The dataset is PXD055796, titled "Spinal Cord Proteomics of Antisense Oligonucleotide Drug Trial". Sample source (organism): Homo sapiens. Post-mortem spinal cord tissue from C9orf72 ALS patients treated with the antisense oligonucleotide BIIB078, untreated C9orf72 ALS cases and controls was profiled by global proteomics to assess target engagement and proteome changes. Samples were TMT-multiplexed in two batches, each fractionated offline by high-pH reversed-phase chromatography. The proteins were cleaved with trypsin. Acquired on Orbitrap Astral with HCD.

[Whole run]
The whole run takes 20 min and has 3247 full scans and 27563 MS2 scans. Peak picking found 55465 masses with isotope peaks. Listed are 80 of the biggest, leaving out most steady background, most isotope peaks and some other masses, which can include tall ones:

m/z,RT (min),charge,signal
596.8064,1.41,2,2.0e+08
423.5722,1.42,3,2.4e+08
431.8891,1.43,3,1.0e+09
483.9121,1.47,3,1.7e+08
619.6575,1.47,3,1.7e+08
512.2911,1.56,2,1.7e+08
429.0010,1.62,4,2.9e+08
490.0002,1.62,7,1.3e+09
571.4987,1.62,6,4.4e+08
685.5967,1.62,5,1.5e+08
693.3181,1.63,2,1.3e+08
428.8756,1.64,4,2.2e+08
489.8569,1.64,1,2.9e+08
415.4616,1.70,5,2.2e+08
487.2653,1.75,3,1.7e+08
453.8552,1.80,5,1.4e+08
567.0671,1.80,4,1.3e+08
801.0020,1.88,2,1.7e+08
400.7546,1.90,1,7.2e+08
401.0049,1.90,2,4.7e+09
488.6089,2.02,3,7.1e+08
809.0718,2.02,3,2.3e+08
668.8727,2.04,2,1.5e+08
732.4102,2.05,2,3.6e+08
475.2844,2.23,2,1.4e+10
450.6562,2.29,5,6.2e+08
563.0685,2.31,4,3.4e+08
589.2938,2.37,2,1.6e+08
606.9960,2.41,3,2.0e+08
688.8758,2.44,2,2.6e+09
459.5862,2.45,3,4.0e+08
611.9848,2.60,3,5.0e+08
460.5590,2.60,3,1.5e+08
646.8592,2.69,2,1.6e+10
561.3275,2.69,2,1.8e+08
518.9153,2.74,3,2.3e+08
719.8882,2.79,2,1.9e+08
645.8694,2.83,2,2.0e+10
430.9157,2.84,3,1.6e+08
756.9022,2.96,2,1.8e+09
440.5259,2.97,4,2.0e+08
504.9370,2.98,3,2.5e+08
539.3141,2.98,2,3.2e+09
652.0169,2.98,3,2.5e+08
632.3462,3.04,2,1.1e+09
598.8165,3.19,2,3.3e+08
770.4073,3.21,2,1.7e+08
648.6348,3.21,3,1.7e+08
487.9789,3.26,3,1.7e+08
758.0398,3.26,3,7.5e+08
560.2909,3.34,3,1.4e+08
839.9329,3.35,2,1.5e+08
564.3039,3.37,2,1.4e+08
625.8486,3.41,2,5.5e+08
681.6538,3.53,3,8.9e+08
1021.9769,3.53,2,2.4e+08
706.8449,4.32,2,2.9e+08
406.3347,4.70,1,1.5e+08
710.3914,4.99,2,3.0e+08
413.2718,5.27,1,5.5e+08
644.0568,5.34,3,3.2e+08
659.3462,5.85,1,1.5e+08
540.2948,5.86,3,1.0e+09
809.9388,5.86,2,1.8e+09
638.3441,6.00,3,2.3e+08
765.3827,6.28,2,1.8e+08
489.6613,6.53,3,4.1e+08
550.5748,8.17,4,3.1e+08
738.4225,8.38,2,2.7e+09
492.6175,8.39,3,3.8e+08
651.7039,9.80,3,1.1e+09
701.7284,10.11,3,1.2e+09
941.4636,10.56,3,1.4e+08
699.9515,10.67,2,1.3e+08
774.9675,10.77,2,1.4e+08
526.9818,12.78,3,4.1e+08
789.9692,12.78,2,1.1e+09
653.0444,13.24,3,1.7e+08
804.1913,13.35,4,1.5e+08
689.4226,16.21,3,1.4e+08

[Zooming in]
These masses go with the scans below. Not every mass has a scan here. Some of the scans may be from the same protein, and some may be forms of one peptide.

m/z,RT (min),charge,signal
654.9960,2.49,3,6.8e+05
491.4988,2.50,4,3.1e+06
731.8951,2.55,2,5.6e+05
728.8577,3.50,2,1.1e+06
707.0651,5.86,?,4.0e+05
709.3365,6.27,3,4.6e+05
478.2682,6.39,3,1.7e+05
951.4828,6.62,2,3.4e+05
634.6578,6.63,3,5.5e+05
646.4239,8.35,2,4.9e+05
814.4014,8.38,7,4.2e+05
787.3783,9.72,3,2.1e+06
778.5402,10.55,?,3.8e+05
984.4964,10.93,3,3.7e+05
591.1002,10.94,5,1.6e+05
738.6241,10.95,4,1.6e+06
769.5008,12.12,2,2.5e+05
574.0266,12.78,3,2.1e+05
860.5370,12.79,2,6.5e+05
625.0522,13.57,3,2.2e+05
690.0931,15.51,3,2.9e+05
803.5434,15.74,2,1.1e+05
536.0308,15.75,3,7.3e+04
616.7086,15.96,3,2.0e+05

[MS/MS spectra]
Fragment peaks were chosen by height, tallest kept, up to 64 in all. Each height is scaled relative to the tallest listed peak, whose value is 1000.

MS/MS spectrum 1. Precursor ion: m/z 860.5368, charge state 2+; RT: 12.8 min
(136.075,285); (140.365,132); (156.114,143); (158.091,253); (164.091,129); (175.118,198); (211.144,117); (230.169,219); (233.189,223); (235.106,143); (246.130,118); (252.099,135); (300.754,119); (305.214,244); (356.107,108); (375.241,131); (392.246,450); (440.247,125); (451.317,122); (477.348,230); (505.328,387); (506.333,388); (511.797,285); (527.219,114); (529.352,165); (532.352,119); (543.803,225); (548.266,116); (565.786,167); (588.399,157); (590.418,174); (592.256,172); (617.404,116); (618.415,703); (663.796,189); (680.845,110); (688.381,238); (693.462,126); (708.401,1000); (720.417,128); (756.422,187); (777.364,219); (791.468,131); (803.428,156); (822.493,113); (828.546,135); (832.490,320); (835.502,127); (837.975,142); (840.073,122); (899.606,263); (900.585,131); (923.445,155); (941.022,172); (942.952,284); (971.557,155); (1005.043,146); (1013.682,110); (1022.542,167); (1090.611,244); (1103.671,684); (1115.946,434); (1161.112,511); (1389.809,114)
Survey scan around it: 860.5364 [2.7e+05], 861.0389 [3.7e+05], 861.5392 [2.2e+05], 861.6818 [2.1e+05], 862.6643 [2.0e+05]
Putative peptide: [TMTpro]-SIIPLALPC[Carbamidomethyl]K[TMTpro]
Confidence: 99%
Source protein: Tensin-1 (TNS1, Q9HBL0)
Ions assigned:
- 708.401: y3+
- 618.415: b3+
- 392.246: b1+
- 505.328: b2+
- 305.214: cleaved tag
- 590.418: a3+
- 828.546: b5+
- 451.317: y1+

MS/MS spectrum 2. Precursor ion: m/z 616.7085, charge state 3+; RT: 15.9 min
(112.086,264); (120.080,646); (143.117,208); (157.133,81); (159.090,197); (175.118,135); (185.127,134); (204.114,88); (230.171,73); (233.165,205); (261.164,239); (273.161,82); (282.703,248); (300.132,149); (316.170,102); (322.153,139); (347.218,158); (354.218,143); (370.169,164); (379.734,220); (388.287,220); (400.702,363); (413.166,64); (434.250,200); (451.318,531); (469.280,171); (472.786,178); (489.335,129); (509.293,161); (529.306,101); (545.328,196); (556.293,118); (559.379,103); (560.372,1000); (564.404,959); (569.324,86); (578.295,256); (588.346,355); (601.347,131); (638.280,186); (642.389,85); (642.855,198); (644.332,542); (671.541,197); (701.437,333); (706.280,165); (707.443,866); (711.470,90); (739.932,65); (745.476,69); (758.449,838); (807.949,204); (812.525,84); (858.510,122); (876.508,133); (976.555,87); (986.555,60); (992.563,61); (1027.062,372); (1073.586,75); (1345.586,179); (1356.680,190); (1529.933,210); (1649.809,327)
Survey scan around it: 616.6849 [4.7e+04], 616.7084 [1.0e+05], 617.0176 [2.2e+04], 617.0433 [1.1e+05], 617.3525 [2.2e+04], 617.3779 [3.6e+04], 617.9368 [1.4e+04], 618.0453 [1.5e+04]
Putative peptide: [TMTpro]-LAAFLESTFLK[TMTpro]
Confidence: 99%
Source protein: Nuclear receptor-binding protein 2 (NRBP2, Q9NSY0)
Ions assigned:
- 560.372: b3+
- 564.404: y2+
- 707.443: b4+
- 120.080: immonium F
- 451.318: y1+
- 282.703: y2++
- 489.335: b2+
- 711.470: y3+
- 812.525: y4+

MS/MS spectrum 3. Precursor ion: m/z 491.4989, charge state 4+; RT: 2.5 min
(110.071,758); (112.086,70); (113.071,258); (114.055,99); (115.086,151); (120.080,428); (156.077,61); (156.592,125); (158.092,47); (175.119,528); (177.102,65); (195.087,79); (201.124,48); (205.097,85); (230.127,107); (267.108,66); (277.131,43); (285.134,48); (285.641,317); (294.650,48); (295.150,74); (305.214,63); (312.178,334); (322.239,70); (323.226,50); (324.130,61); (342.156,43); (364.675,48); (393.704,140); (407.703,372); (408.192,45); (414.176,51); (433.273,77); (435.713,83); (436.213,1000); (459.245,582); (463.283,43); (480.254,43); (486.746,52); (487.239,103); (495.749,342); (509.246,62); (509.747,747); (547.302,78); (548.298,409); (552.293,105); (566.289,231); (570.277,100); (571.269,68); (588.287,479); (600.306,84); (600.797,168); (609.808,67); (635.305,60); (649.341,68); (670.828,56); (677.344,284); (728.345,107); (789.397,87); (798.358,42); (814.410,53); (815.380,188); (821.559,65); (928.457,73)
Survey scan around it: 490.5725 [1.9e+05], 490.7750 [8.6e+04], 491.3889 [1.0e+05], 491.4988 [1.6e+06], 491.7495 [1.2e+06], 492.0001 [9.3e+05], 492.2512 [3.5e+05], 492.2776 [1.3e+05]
Putative peptide: [TMTpro]-QDEHGFISREFHR with an M+1 precursor
Confidence: 90%
Source protein: Alpha-crystallin B chain (CRYAB, P02511)
Ions assigned:
- 436.213: b5++
- 110.071: immonium H
- 509.747: b6++
- 459.245: y3+
- 175.119: y1+
- 588.287: y4+
- 120.080: immonium F
- 548.298: b2+
- 407.703: b4++
- 312.178: y2+
- 285.641: y4-H2O++
- 677.344: b3+
- 566.289: b7++
- 600.797: b8-H2O++
- 156.592: y2++
- 230.127: y3++
- 570.277: y4-H2O+
- 205.097: internal GF
- 195.087: internal HG
- 433.273: b1+
- 295.150: y2-NH3+
- 112.086: immonium R-NH3
- 649.341: a3+
- 571.269: y4-NH3+
- 609.808: b8++
- 267.108: internal EH
- 177.102: internal GF-CO
- 305.214: cleaved tag
- 324.130: internal EHG
- 814.410: b4+
- 486.746: precursor-H2O++++
- 414.176: internal EFH
- 294.650: y4++
- 201.124: internal IS
- 285.134: internal FH
- 158.092: y1-NH3+
- 342.156: internal HGF

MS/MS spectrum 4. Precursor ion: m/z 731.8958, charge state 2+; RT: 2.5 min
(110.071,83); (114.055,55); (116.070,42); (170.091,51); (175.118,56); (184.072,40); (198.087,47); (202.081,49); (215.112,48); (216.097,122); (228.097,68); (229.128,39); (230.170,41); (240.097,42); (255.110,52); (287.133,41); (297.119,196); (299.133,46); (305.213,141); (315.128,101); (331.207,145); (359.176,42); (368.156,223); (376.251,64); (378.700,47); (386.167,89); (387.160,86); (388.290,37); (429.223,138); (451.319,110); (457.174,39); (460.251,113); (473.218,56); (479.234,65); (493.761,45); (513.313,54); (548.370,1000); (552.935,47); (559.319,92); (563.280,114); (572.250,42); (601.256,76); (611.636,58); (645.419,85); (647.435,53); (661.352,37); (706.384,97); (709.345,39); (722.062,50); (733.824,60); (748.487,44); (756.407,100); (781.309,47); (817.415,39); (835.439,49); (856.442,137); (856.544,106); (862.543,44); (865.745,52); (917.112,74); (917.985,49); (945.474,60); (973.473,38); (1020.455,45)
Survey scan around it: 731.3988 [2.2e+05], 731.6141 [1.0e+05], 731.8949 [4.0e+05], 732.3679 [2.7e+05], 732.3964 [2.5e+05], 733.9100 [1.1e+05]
Putative peptide: [Acetyl]-ANSANTNTVPK[TMTpro]
Confidence: 99%
Source protein: Transcription initiation factor IIA subunit 1 (GTF2A1, P52655)
Ions assigned:
- 548.370: y2+
- 368.156: b4-H2O+
- 297.119: b3-H2O+
- 305.213: cleaved tag
- 451.319: y1+
- 315.128: b3+
- 386.167: b4+
- 387.160: internal NSAN
- 601.256: b6+
- 228.097: b2+
- 114.055: b1+
- 647.435: y3+
- 748.487: y4+
- 287.133: a3+

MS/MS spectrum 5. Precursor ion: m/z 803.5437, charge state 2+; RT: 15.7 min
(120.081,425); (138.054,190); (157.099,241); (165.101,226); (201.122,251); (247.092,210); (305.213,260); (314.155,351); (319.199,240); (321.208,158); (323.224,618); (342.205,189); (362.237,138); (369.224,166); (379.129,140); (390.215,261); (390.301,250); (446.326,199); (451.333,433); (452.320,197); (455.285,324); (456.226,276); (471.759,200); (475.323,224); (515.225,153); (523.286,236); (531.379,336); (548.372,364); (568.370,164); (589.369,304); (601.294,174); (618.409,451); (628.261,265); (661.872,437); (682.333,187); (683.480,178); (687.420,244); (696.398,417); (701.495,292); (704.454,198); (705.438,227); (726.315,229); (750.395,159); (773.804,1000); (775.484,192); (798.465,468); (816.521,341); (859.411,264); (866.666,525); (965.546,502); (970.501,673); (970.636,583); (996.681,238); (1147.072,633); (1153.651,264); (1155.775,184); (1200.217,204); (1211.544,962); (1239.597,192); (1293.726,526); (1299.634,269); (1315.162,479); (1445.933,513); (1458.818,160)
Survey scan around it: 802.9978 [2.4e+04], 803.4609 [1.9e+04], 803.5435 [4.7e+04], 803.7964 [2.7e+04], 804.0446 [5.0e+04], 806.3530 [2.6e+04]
Putative peptide: [TMTpro]-GLLIDLLIK[TMTpro]
Confidence: 90%
Source protein: Rab proteins geranylgeranyltransferase component A 1 (CHM, P24386) (or a close relative)
Ions assigned:
- 816.521: b5+
- 701.495: b4+
- 475.323: b2+
- 1155.775: b8+
- 683.480: b4-H2O+
- 362.237: b1+

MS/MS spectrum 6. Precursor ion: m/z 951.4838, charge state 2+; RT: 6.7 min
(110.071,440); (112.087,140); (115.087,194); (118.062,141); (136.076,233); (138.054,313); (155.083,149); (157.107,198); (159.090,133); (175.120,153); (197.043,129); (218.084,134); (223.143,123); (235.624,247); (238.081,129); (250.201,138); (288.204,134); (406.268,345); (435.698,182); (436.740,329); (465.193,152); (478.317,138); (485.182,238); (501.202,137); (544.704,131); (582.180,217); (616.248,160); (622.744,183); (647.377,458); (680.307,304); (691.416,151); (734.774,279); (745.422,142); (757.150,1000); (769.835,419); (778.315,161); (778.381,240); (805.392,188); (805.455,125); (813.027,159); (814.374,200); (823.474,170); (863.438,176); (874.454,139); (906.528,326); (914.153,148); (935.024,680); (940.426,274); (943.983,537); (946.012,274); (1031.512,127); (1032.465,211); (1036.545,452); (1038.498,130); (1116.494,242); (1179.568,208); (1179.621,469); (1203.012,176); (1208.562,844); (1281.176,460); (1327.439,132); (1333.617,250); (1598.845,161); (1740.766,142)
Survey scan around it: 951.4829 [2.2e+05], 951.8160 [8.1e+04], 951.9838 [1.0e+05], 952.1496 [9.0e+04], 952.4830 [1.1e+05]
Putative peptide: [TMTpro]-EMGYAATEQEISLR
Confidence: 90%
Source protein: Butyrophilin subfamily 3 member A3 (BTN3A3, O00478)
Ions assigned:
- 406.268: a1+
- 136.076: immonium Y
- 157.107: y1-H2O+
- 175.120: y1+
- 745.422: y6+
- 112.087: immonium R-NH3
- 874.454: y7+
- 288.204: y2+

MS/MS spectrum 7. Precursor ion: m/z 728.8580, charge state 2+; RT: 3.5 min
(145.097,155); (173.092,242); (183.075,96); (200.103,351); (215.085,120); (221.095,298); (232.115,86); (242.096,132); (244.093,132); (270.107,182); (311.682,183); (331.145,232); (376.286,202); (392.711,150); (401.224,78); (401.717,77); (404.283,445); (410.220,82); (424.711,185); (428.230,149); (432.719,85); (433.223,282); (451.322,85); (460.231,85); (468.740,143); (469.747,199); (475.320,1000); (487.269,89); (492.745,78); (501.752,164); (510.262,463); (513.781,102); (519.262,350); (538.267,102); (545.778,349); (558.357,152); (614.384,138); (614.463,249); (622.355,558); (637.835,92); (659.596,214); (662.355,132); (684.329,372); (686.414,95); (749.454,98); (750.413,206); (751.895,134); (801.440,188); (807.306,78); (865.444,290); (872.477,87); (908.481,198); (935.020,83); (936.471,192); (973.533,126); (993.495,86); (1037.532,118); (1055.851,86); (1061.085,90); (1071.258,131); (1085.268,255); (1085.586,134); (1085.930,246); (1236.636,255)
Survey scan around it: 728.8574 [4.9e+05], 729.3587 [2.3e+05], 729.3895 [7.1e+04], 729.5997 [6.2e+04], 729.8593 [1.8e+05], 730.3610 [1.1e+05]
Putative peptide: [TMTpro]-VAM[Oxidation]QDATAQMA
Confidence: 99%
Source protein: Aconitate hydratase, mitochondrial (ACO2, Q99798)
Ions assigned:
- 475.320: b2+
- 622.355: b3+
- 404.283: b1+
- 221.095: y2+
- 865.444: b5+
- 1236.636: b9+
- 331.145: y3-H2O+
- 750.413: b4+
- 376.286: a1+
- 908.481: a6+
- 936.471: b6+
- 801.440: b5-CH4SO+
- 558.357: b3-CH4SO+
- 973.533: b7-CH4SO+
- 1037.532: b7+
- 686.414: b4-CH4SO+
- 872.477: b6-CH4SO+

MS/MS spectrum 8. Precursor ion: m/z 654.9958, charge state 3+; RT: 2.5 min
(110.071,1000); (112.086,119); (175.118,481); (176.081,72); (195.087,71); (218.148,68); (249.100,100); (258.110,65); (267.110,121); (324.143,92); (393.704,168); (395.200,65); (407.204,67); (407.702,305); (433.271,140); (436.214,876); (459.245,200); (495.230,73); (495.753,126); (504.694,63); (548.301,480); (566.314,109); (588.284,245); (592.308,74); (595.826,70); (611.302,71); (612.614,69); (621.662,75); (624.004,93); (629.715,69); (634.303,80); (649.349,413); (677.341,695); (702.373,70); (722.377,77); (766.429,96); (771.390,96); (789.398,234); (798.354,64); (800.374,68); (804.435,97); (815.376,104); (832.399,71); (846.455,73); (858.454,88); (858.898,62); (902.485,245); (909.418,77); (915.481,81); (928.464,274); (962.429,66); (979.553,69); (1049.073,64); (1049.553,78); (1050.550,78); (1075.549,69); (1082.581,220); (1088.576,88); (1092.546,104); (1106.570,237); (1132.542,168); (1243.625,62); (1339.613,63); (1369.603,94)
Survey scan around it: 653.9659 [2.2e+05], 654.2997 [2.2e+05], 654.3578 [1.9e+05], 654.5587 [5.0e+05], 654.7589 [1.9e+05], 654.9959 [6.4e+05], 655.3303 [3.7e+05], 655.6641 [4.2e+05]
Putative peptide: [TMTpro]-QDEHGFISR[Deamidated]EFHR
Confidence: 90%
Source protein: Alpha-crystallin B chain (CRYAB, P02511)
Ions assigned:
- 110.071: immonium H
- 436.214: b5++
- 677.341: b3+
- 175.118: y1+
- 548.301: b2+
- 649.349: a3+
- 407.702: b4++
- 928.464: y7-NH3+
- 588.284: y4+
- 459.245: y3+
- 1132.542: y9-NH3+
- 433.271: b1+
- 267.110: internal EH
- 112.086: immonium R-NH3
- 1092.546: y8+
- 815.376: y6-NH3+
- 832.399: y6+
- 195.087: internal HG

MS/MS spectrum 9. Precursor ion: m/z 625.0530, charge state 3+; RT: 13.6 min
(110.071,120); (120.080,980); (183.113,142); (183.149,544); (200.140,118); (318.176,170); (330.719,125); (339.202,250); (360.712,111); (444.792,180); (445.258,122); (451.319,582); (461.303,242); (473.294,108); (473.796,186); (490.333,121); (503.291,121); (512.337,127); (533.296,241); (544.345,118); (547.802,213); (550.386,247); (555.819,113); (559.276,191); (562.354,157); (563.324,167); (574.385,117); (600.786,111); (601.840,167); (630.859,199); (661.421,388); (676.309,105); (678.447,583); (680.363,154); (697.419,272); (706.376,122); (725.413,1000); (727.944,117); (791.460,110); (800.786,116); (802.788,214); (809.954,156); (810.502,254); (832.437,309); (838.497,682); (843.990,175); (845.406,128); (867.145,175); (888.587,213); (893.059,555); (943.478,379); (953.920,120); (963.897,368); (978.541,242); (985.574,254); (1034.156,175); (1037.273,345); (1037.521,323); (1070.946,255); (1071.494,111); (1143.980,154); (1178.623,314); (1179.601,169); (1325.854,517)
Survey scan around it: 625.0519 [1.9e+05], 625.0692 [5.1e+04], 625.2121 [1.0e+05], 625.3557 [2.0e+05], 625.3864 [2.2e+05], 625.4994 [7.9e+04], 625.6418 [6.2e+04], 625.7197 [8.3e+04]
Putative peptide: [TMTpro]-GVTYLFPIQVK[TMTpro]
Confidence: 99%
Source protein: ATP-dependent RNA helicase DDX50 (DDX50, Q9BQ39)
Ions assigned:
- 725.413: b4+
- 120.080: immonium F
- 838.497: b5+
- 678.447: y3+
- 451.319: y1+
- 661.421: y3-NH3+
- 697.419: a4+
- 985.574: b6+
- 810.502: a5+
- 339.202: internal PIQ
- 550.386: y2+
- 461.303: b2+
- 888.587: y5+
- 444.792: y5++
- 562.354: b3+
- 544.345: b3-H2O+

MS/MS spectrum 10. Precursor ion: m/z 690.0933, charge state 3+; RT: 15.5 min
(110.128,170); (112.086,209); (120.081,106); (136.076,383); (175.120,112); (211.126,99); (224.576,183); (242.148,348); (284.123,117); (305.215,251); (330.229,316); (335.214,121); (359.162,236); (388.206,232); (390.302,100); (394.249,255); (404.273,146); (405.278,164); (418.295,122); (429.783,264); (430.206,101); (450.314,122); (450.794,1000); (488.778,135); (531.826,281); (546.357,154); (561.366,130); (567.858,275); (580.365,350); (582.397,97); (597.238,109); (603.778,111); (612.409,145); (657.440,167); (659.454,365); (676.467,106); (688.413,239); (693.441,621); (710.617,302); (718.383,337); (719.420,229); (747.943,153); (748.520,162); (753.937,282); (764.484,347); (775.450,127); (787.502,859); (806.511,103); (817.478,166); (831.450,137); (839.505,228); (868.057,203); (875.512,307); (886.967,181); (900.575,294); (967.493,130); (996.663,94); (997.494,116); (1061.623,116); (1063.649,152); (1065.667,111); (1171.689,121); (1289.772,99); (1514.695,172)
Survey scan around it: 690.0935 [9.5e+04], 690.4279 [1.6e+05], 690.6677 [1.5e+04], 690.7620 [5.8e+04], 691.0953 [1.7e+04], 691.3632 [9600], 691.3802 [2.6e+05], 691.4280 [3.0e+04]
Putative peptide: [TMTpro]-QLLQLYLQALEK[TMTpro]
Confidence: 98%
Source protein: DNA fragmentation factor subunit alpha (DFFA, O00273)
Ions assigned:
- 787.502: b4+
- 693.441: y3+
- 136.076: immonium Y
- 659.454: b3+
- 580.365: y2+
- 764.484: y4+
- 875.512: y5-NH3+
- 900.575: b5+
- 305.215: cleaved tag
- 405.278: a1+
- 546.357: b2+
- 1063.649: b6+

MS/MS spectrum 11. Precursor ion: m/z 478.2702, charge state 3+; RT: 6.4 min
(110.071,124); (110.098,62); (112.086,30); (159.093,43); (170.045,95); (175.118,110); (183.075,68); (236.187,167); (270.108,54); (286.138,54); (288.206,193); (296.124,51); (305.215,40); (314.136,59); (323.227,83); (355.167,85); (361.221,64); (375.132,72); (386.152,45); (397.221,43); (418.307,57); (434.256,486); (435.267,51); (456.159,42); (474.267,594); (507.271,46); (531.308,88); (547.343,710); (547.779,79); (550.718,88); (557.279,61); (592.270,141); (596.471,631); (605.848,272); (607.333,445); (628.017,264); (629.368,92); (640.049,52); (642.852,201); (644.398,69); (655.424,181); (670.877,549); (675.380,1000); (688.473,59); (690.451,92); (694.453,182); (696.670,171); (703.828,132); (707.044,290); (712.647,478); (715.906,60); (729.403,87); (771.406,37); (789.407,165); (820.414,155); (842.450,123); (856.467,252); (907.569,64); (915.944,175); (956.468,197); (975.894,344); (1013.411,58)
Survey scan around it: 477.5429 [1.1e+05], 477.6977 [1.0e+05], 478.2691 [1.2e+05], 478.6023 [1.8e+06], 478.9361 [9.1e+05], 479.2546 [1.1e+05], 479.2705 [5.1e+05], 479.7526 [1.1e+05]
Putative peptide: [TMTpro]-ELPDTVGELR
Confidence: 98%
Source protein: E3 ubiquitin-protein ligase LRSAM1 (LRSAM1, Q6UWE0)
Ions assigned:
- 547.343: b2+
- 474.267: y4+
- 434.256: b1+
- 288.206: y2+
- 789.407: y7+
- 842.450: b5-H2O+
- 175.118: y1+
- 644.398: b3+
- 314.136: internal PDT
- 286.138: internal VGE
- 296.124: internal PDT-H2O
- 305.215: cleaved tag
- 771.406: y7-H2O+
- 112.086: immonium R-NH3

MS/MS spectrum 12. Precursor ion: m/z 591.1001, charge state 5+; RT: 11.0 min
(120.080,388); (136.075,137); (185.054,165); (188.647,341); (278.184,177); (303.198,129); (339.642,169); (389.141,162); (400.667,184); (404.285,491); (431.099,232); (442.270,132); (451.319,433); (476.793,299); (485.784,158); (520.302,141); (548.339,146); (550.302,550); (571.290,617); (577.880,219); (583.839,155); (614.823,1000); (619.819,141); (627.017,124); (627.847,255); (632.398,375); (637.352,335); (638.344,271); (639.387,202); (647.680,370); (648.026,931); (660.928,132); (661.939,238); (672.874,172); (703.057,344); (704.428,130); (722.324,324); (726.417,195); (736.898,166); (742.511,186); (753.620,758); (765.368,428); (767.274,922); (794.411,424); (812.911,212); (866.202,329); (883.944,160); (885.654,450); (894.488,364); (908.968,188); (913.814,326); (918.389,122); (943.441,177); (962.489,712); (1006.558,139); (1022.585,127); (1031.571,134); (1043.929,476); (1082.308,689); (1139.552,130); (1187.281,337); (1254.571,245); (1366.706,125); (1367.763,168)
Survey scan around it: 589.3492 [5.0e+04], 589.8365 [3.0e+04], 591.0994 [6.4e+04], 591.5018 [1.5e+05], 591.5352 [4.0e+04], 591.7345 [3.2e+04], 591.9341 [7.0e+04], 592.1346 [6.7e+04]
Putative peptide: [TMTpro]-VIDFDENTALDDAEEESFRK[TMTpro]
Confidence: 90%
Source protein: Reticulocalbin-2 (RCN2, Q14257)
Ions assigned:
- 614.823: y7++
- 550.302: y6++
- 404.285: b1+
- 451.319: y1+
- 765.368: y10++
- 120.080: immonium F
- 632.398: b3+
- 894.488: b5+
- 812.911: y11-H2O++
- 485.784: y5++

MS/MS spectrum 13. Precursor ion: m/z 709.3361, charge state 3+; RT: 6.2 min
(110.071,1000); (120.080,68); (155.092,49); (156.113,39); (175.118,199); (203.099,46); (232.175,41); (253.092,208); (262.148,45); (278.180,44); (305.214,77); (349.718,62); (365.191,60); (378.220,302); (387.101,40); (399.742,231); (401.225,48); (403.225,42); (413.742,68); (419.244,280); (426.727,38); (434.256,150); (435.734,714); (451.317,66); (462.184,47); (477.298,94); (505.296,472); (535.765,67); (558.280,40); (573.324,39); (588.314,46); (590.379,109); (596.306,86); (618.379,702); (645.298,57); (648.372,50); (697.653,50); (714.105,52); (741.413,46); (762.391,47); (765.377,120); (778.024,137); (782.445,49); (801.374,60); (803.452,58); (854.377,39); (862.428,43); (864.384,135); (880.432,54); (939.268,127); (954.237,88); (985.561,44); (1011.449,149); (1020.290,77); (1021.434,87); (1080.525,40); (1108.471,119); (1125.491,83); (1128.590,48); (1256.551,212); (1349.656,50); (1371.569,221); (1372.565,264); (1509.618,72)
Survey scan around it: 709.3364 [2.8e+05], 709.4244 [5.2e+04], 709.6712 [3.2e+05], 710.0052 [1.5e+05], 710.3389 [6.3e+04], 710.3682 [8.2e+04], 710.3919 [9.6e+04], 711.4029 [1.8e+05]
Putative peptide: [TMTpro]-EAIHDMNFSNEDMIR
Confidence: 99%
Source protein: Transcription elongation factor A protein-like 2 (TCEAL2, Q9H3H9) (or a close relative)
Ions assigned:
- 110.071: immonium H
- 435.734: b5++
- 618.379: b3+
- 505.296: b2+
- 378.220: b4++
- 419.244: y3+
- 1372.565: y11+ isotope
- 1371.569: y11+
- 1256.551: y10+
- 253.092: internal HD
- 175.118: y1+
- 434.256: b1+
- 1011.449: y8+
- 864.384: y7+
- 1108.471: y9-NH3+
- 590.379: a3+
- 477.298: a2+
- 1125.491: y9+
- 305.214: cleaved tag
- 120.080: immonium F
- 645.298: y5-H2O+
- 1349.656: b9+
- 558.280: b7++
- 854.377: b12++
- 426.727: b5-H2O++

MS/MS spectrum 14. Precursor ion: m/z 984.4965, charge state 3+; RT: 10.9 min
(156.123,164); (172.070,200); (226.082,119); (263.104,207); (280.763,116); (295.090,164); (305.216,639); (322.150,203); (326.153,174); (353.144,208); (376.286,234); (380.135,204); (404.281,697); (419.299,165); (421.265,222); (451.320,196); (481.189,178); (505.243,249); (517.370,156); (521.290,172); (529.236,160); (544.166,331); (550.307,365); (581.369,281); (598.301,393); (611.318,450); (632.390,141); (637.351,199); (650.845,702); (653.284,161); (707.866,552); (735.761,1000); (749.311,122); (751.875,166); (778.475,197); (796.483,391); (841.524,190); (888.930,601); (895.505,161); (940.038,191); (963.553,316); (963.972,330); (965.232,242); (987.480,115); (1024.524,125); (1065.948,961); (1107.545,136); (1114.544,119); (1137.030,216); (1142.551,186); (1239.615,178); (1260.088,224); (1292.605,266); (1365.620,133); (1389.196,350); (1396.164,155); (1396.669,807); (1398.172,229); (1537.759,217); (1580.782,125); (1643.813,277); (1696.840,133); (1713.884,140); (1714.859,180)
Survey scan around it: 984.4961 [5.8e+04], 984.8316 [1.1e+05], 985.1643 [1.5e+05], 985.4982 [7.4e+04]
The same neutral mass as scan 12, at another charge and at about the same time. Shared peaks include scan 12's b1+, b3+, y1+ and y6++.
Putative peptide: [TMTpro]-VIDFDENTALDDAEEESFRK[TMTpro]
Confidence: 90%
Source protein: Reticulocalbin-2 (RCN2, Q14257)
Ions assigned:
- 404.281: b1+
- 305.216: cleaved tag
- 707.866: y9++
- 550.307: y6++
- 376.286: a1+
- 421.265: y4++
- 1537.759: b11+
- 451.320: y1+
- 841.524: y4+
- 517.370: b2+
- 632.390: b3+
- 1713.884: y12+
- 1696.840: y12-NH3+

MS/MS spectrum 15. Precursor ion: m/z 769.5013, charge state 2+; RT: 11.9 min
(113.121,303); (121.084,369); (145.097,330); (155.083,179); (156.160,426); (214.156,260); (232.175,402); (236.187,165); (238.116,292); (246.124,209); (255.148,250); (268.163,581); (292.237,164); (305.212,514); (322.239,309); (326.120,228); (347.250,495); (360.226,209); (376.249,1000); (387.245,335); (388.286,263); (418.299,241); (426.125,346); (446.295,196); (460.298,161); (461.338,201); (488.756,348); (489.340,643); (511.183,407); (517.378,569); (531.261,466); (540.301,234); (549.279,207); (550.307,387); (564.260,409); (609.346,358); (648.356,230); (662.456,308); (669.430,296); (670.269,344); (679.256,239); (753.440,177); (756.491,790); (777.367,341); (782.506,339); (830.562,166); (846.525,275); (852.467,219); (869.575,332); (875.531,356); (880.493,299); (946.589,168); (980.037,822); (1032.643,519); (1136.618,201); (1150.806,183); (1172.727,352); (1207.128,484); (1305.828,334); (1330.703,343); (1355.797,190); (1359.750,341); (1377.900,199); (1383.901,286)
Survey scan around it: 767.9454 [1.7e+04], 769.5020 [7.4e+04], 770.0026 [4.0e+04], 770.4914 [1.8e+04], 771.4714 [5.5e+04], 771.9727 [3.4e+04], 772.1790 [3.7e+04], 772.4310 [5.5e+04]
Putative peptide: [TMTpro]-AIPAVIFAK[TMTpro]
Confidence: 95%
Source protein: Secernin-2 (SCRN2, Q96FV2)
Ions assigned:
- 376.249: b1+
- 756.491: b5+
- 489.340: b2+
- 1032.643: y7-NH3+
- 305.212: cleaved tag
- 782.506: y4+
- 869.575: b6+
- 669.430: y3+
- 461.338: a2+

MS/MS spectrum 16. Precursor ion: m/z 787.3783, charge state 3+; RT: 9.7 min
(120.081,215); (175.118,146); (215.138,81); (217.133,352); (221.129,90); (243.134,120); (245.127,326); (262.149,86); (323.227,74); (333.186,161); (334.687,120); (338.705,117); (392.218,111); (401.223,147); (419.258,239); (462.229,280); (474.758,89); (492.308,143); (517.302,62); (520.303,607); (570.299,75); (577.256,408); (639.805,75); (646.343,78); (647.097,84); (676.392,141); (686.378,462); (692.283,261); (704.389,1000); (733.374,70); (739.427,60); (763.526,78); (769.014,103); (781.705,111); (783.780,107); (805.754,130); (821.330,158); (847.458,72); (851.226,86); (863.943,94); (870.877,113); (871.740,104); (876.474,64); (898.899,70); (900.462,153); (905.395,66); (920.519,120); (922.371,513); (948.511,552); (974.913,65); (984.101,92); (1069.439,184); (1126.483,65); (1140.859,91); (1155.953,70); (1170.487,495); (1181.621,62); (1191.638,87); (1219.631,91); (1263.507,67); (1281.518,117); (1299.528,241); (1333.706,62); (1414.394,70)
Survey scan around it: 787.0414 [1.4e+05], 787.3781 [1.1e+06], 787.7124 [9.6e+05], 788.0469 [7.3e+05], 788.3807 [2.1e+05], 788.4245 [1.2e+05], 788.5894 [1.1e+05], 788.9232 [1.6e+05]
Putative peptide: [TMTpro]-NTPSPFIETFTEDDEASR
Confidence: 99%
Source protein: Glutamate--cysteine ligase catalytic subunit (GCLC, P48506)
Ions assigned:
- 704.389: b4+
- 520.303: b2+
- 948.511: b6+
- 922.371: y8+
- 1170.487: y10+
- 686.378: b4-H2O+
- 577.256: y5+
- 217.133: internal PF-CO
- 245.127: internal PF
- 462.229: y4+
- 692.283: y6+
- 1299.528: y11+
- 419.258: b1+
- 120.081: immonium F
- 1069.439: y9+
- 333.186: y3+
- 821.330: y7+
- 175.118: y1+
- 492.308: a2+
- 676.392: a4+
- 243.134: internal IE
- 920.519: a6+
- 1281.518: y11-H2O+
- 781.705: precursor-NH3+++
- 262.149: y2+
- 215.138: internal IE-CO

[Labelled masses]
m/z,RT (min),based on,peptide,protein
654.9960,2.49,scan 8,[TMTpro]-QDEHGFISR[Deamidated]EFHR,CRYAB
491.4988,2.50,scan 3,[TMTpro]-QDEHGFISREFHR with an M+1 precursor,CRYAB
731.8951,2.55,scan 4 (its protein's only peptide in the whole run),[Acetyl]-ANSANTNTVPK[TMTpro],GTF2A1 (rests on one peptide)
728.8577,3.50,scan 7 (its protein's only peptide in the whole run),[TMTpro]-VAM[Oxidation]QDATAQMA,ACO2 (rests on one peptide)
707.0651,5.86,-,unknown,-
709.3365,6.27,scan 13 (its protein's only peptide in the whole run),[TMTpro]-EAIHDMNFSNEDMIR,TCEAL2 (or a close relative) (rests on one peptide)
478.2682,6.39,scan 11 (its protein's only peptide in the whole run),[TMTpro]-ELPDTVGELR,LRSAM1 (rests on one peptide)
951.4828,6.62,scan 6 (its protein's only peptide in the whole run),[TMTpro]-EMGYAATEQEISLR,BTN3A3 (rests on one peptide)
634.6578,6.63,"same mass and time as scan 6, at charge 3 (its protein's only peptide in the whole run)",[TMTpro]-EMGYAATEQEISLR,BTN3A3 (rests on one peptide)
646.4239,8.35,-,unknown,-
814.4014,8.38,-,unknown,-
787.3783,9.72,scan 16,[TMTpro]-NTPSPFIETFTEDDEASR,GCLC
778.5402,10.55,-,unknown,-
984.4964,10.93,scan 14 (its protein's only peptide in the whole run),[TMTpro]-VIDFDENTALDDAEEESFRK[TMTpro],RCN2 (rests on one peptide)
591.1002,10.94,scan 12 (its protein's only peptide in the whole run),[TMTpro]-VIDFDENTALDDAEEESFRK[TMTpro],RCN2 (rests on one peptide)
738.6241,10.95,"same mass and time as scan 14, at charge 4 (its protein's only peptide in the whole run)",[TMTpro]-VIDFDENTALDDAEEESFRK[TMTpro],RCN2 (rests on one peptide)
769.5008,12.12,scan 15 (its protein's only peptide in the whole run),[TMTpro]-AIPAVIFAK[TMTpro],SCRN2 (rests on one peptide)
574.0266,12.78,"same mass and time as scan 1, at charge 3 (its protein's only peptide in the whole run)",[TMTpro]-SIIPLALPC[Carbamidomethyl]K[TMTpro],TNS1 (rests on one peptide)
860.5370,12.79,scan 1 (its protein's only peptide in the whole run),[TMTpro]-SIIPLALPC[Carbamidomethyl]K[TMTpro],TNS1 (rests on one peptide)
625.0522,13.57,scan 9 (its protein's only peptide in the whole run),[TMTpro]-GVTYLFPIQVK[TMTpro],DDX50 (rests on one peptide)
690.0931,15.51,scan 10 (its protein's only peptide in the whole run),[TMTpro]-QLLQLYLQALEK[TMTpro],DFFA (rests on one peptide)
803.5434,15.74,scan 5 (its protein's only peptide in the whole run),[TMTpro]-GLLIDLLIK[TMTpro],CHM (or a close relative) (rests on one peptide)
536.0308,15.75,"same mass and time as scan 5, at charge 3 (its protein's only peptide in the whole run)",[TMTpro]-GLLIDLLIK[TMTpro],CHM (or a close relative) (rests on one peptide)
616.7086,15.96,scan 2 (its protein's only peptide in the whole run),[TMTpro]-LAAFLESTFLK[TMTpro],NRBP2 (rests on one peptide)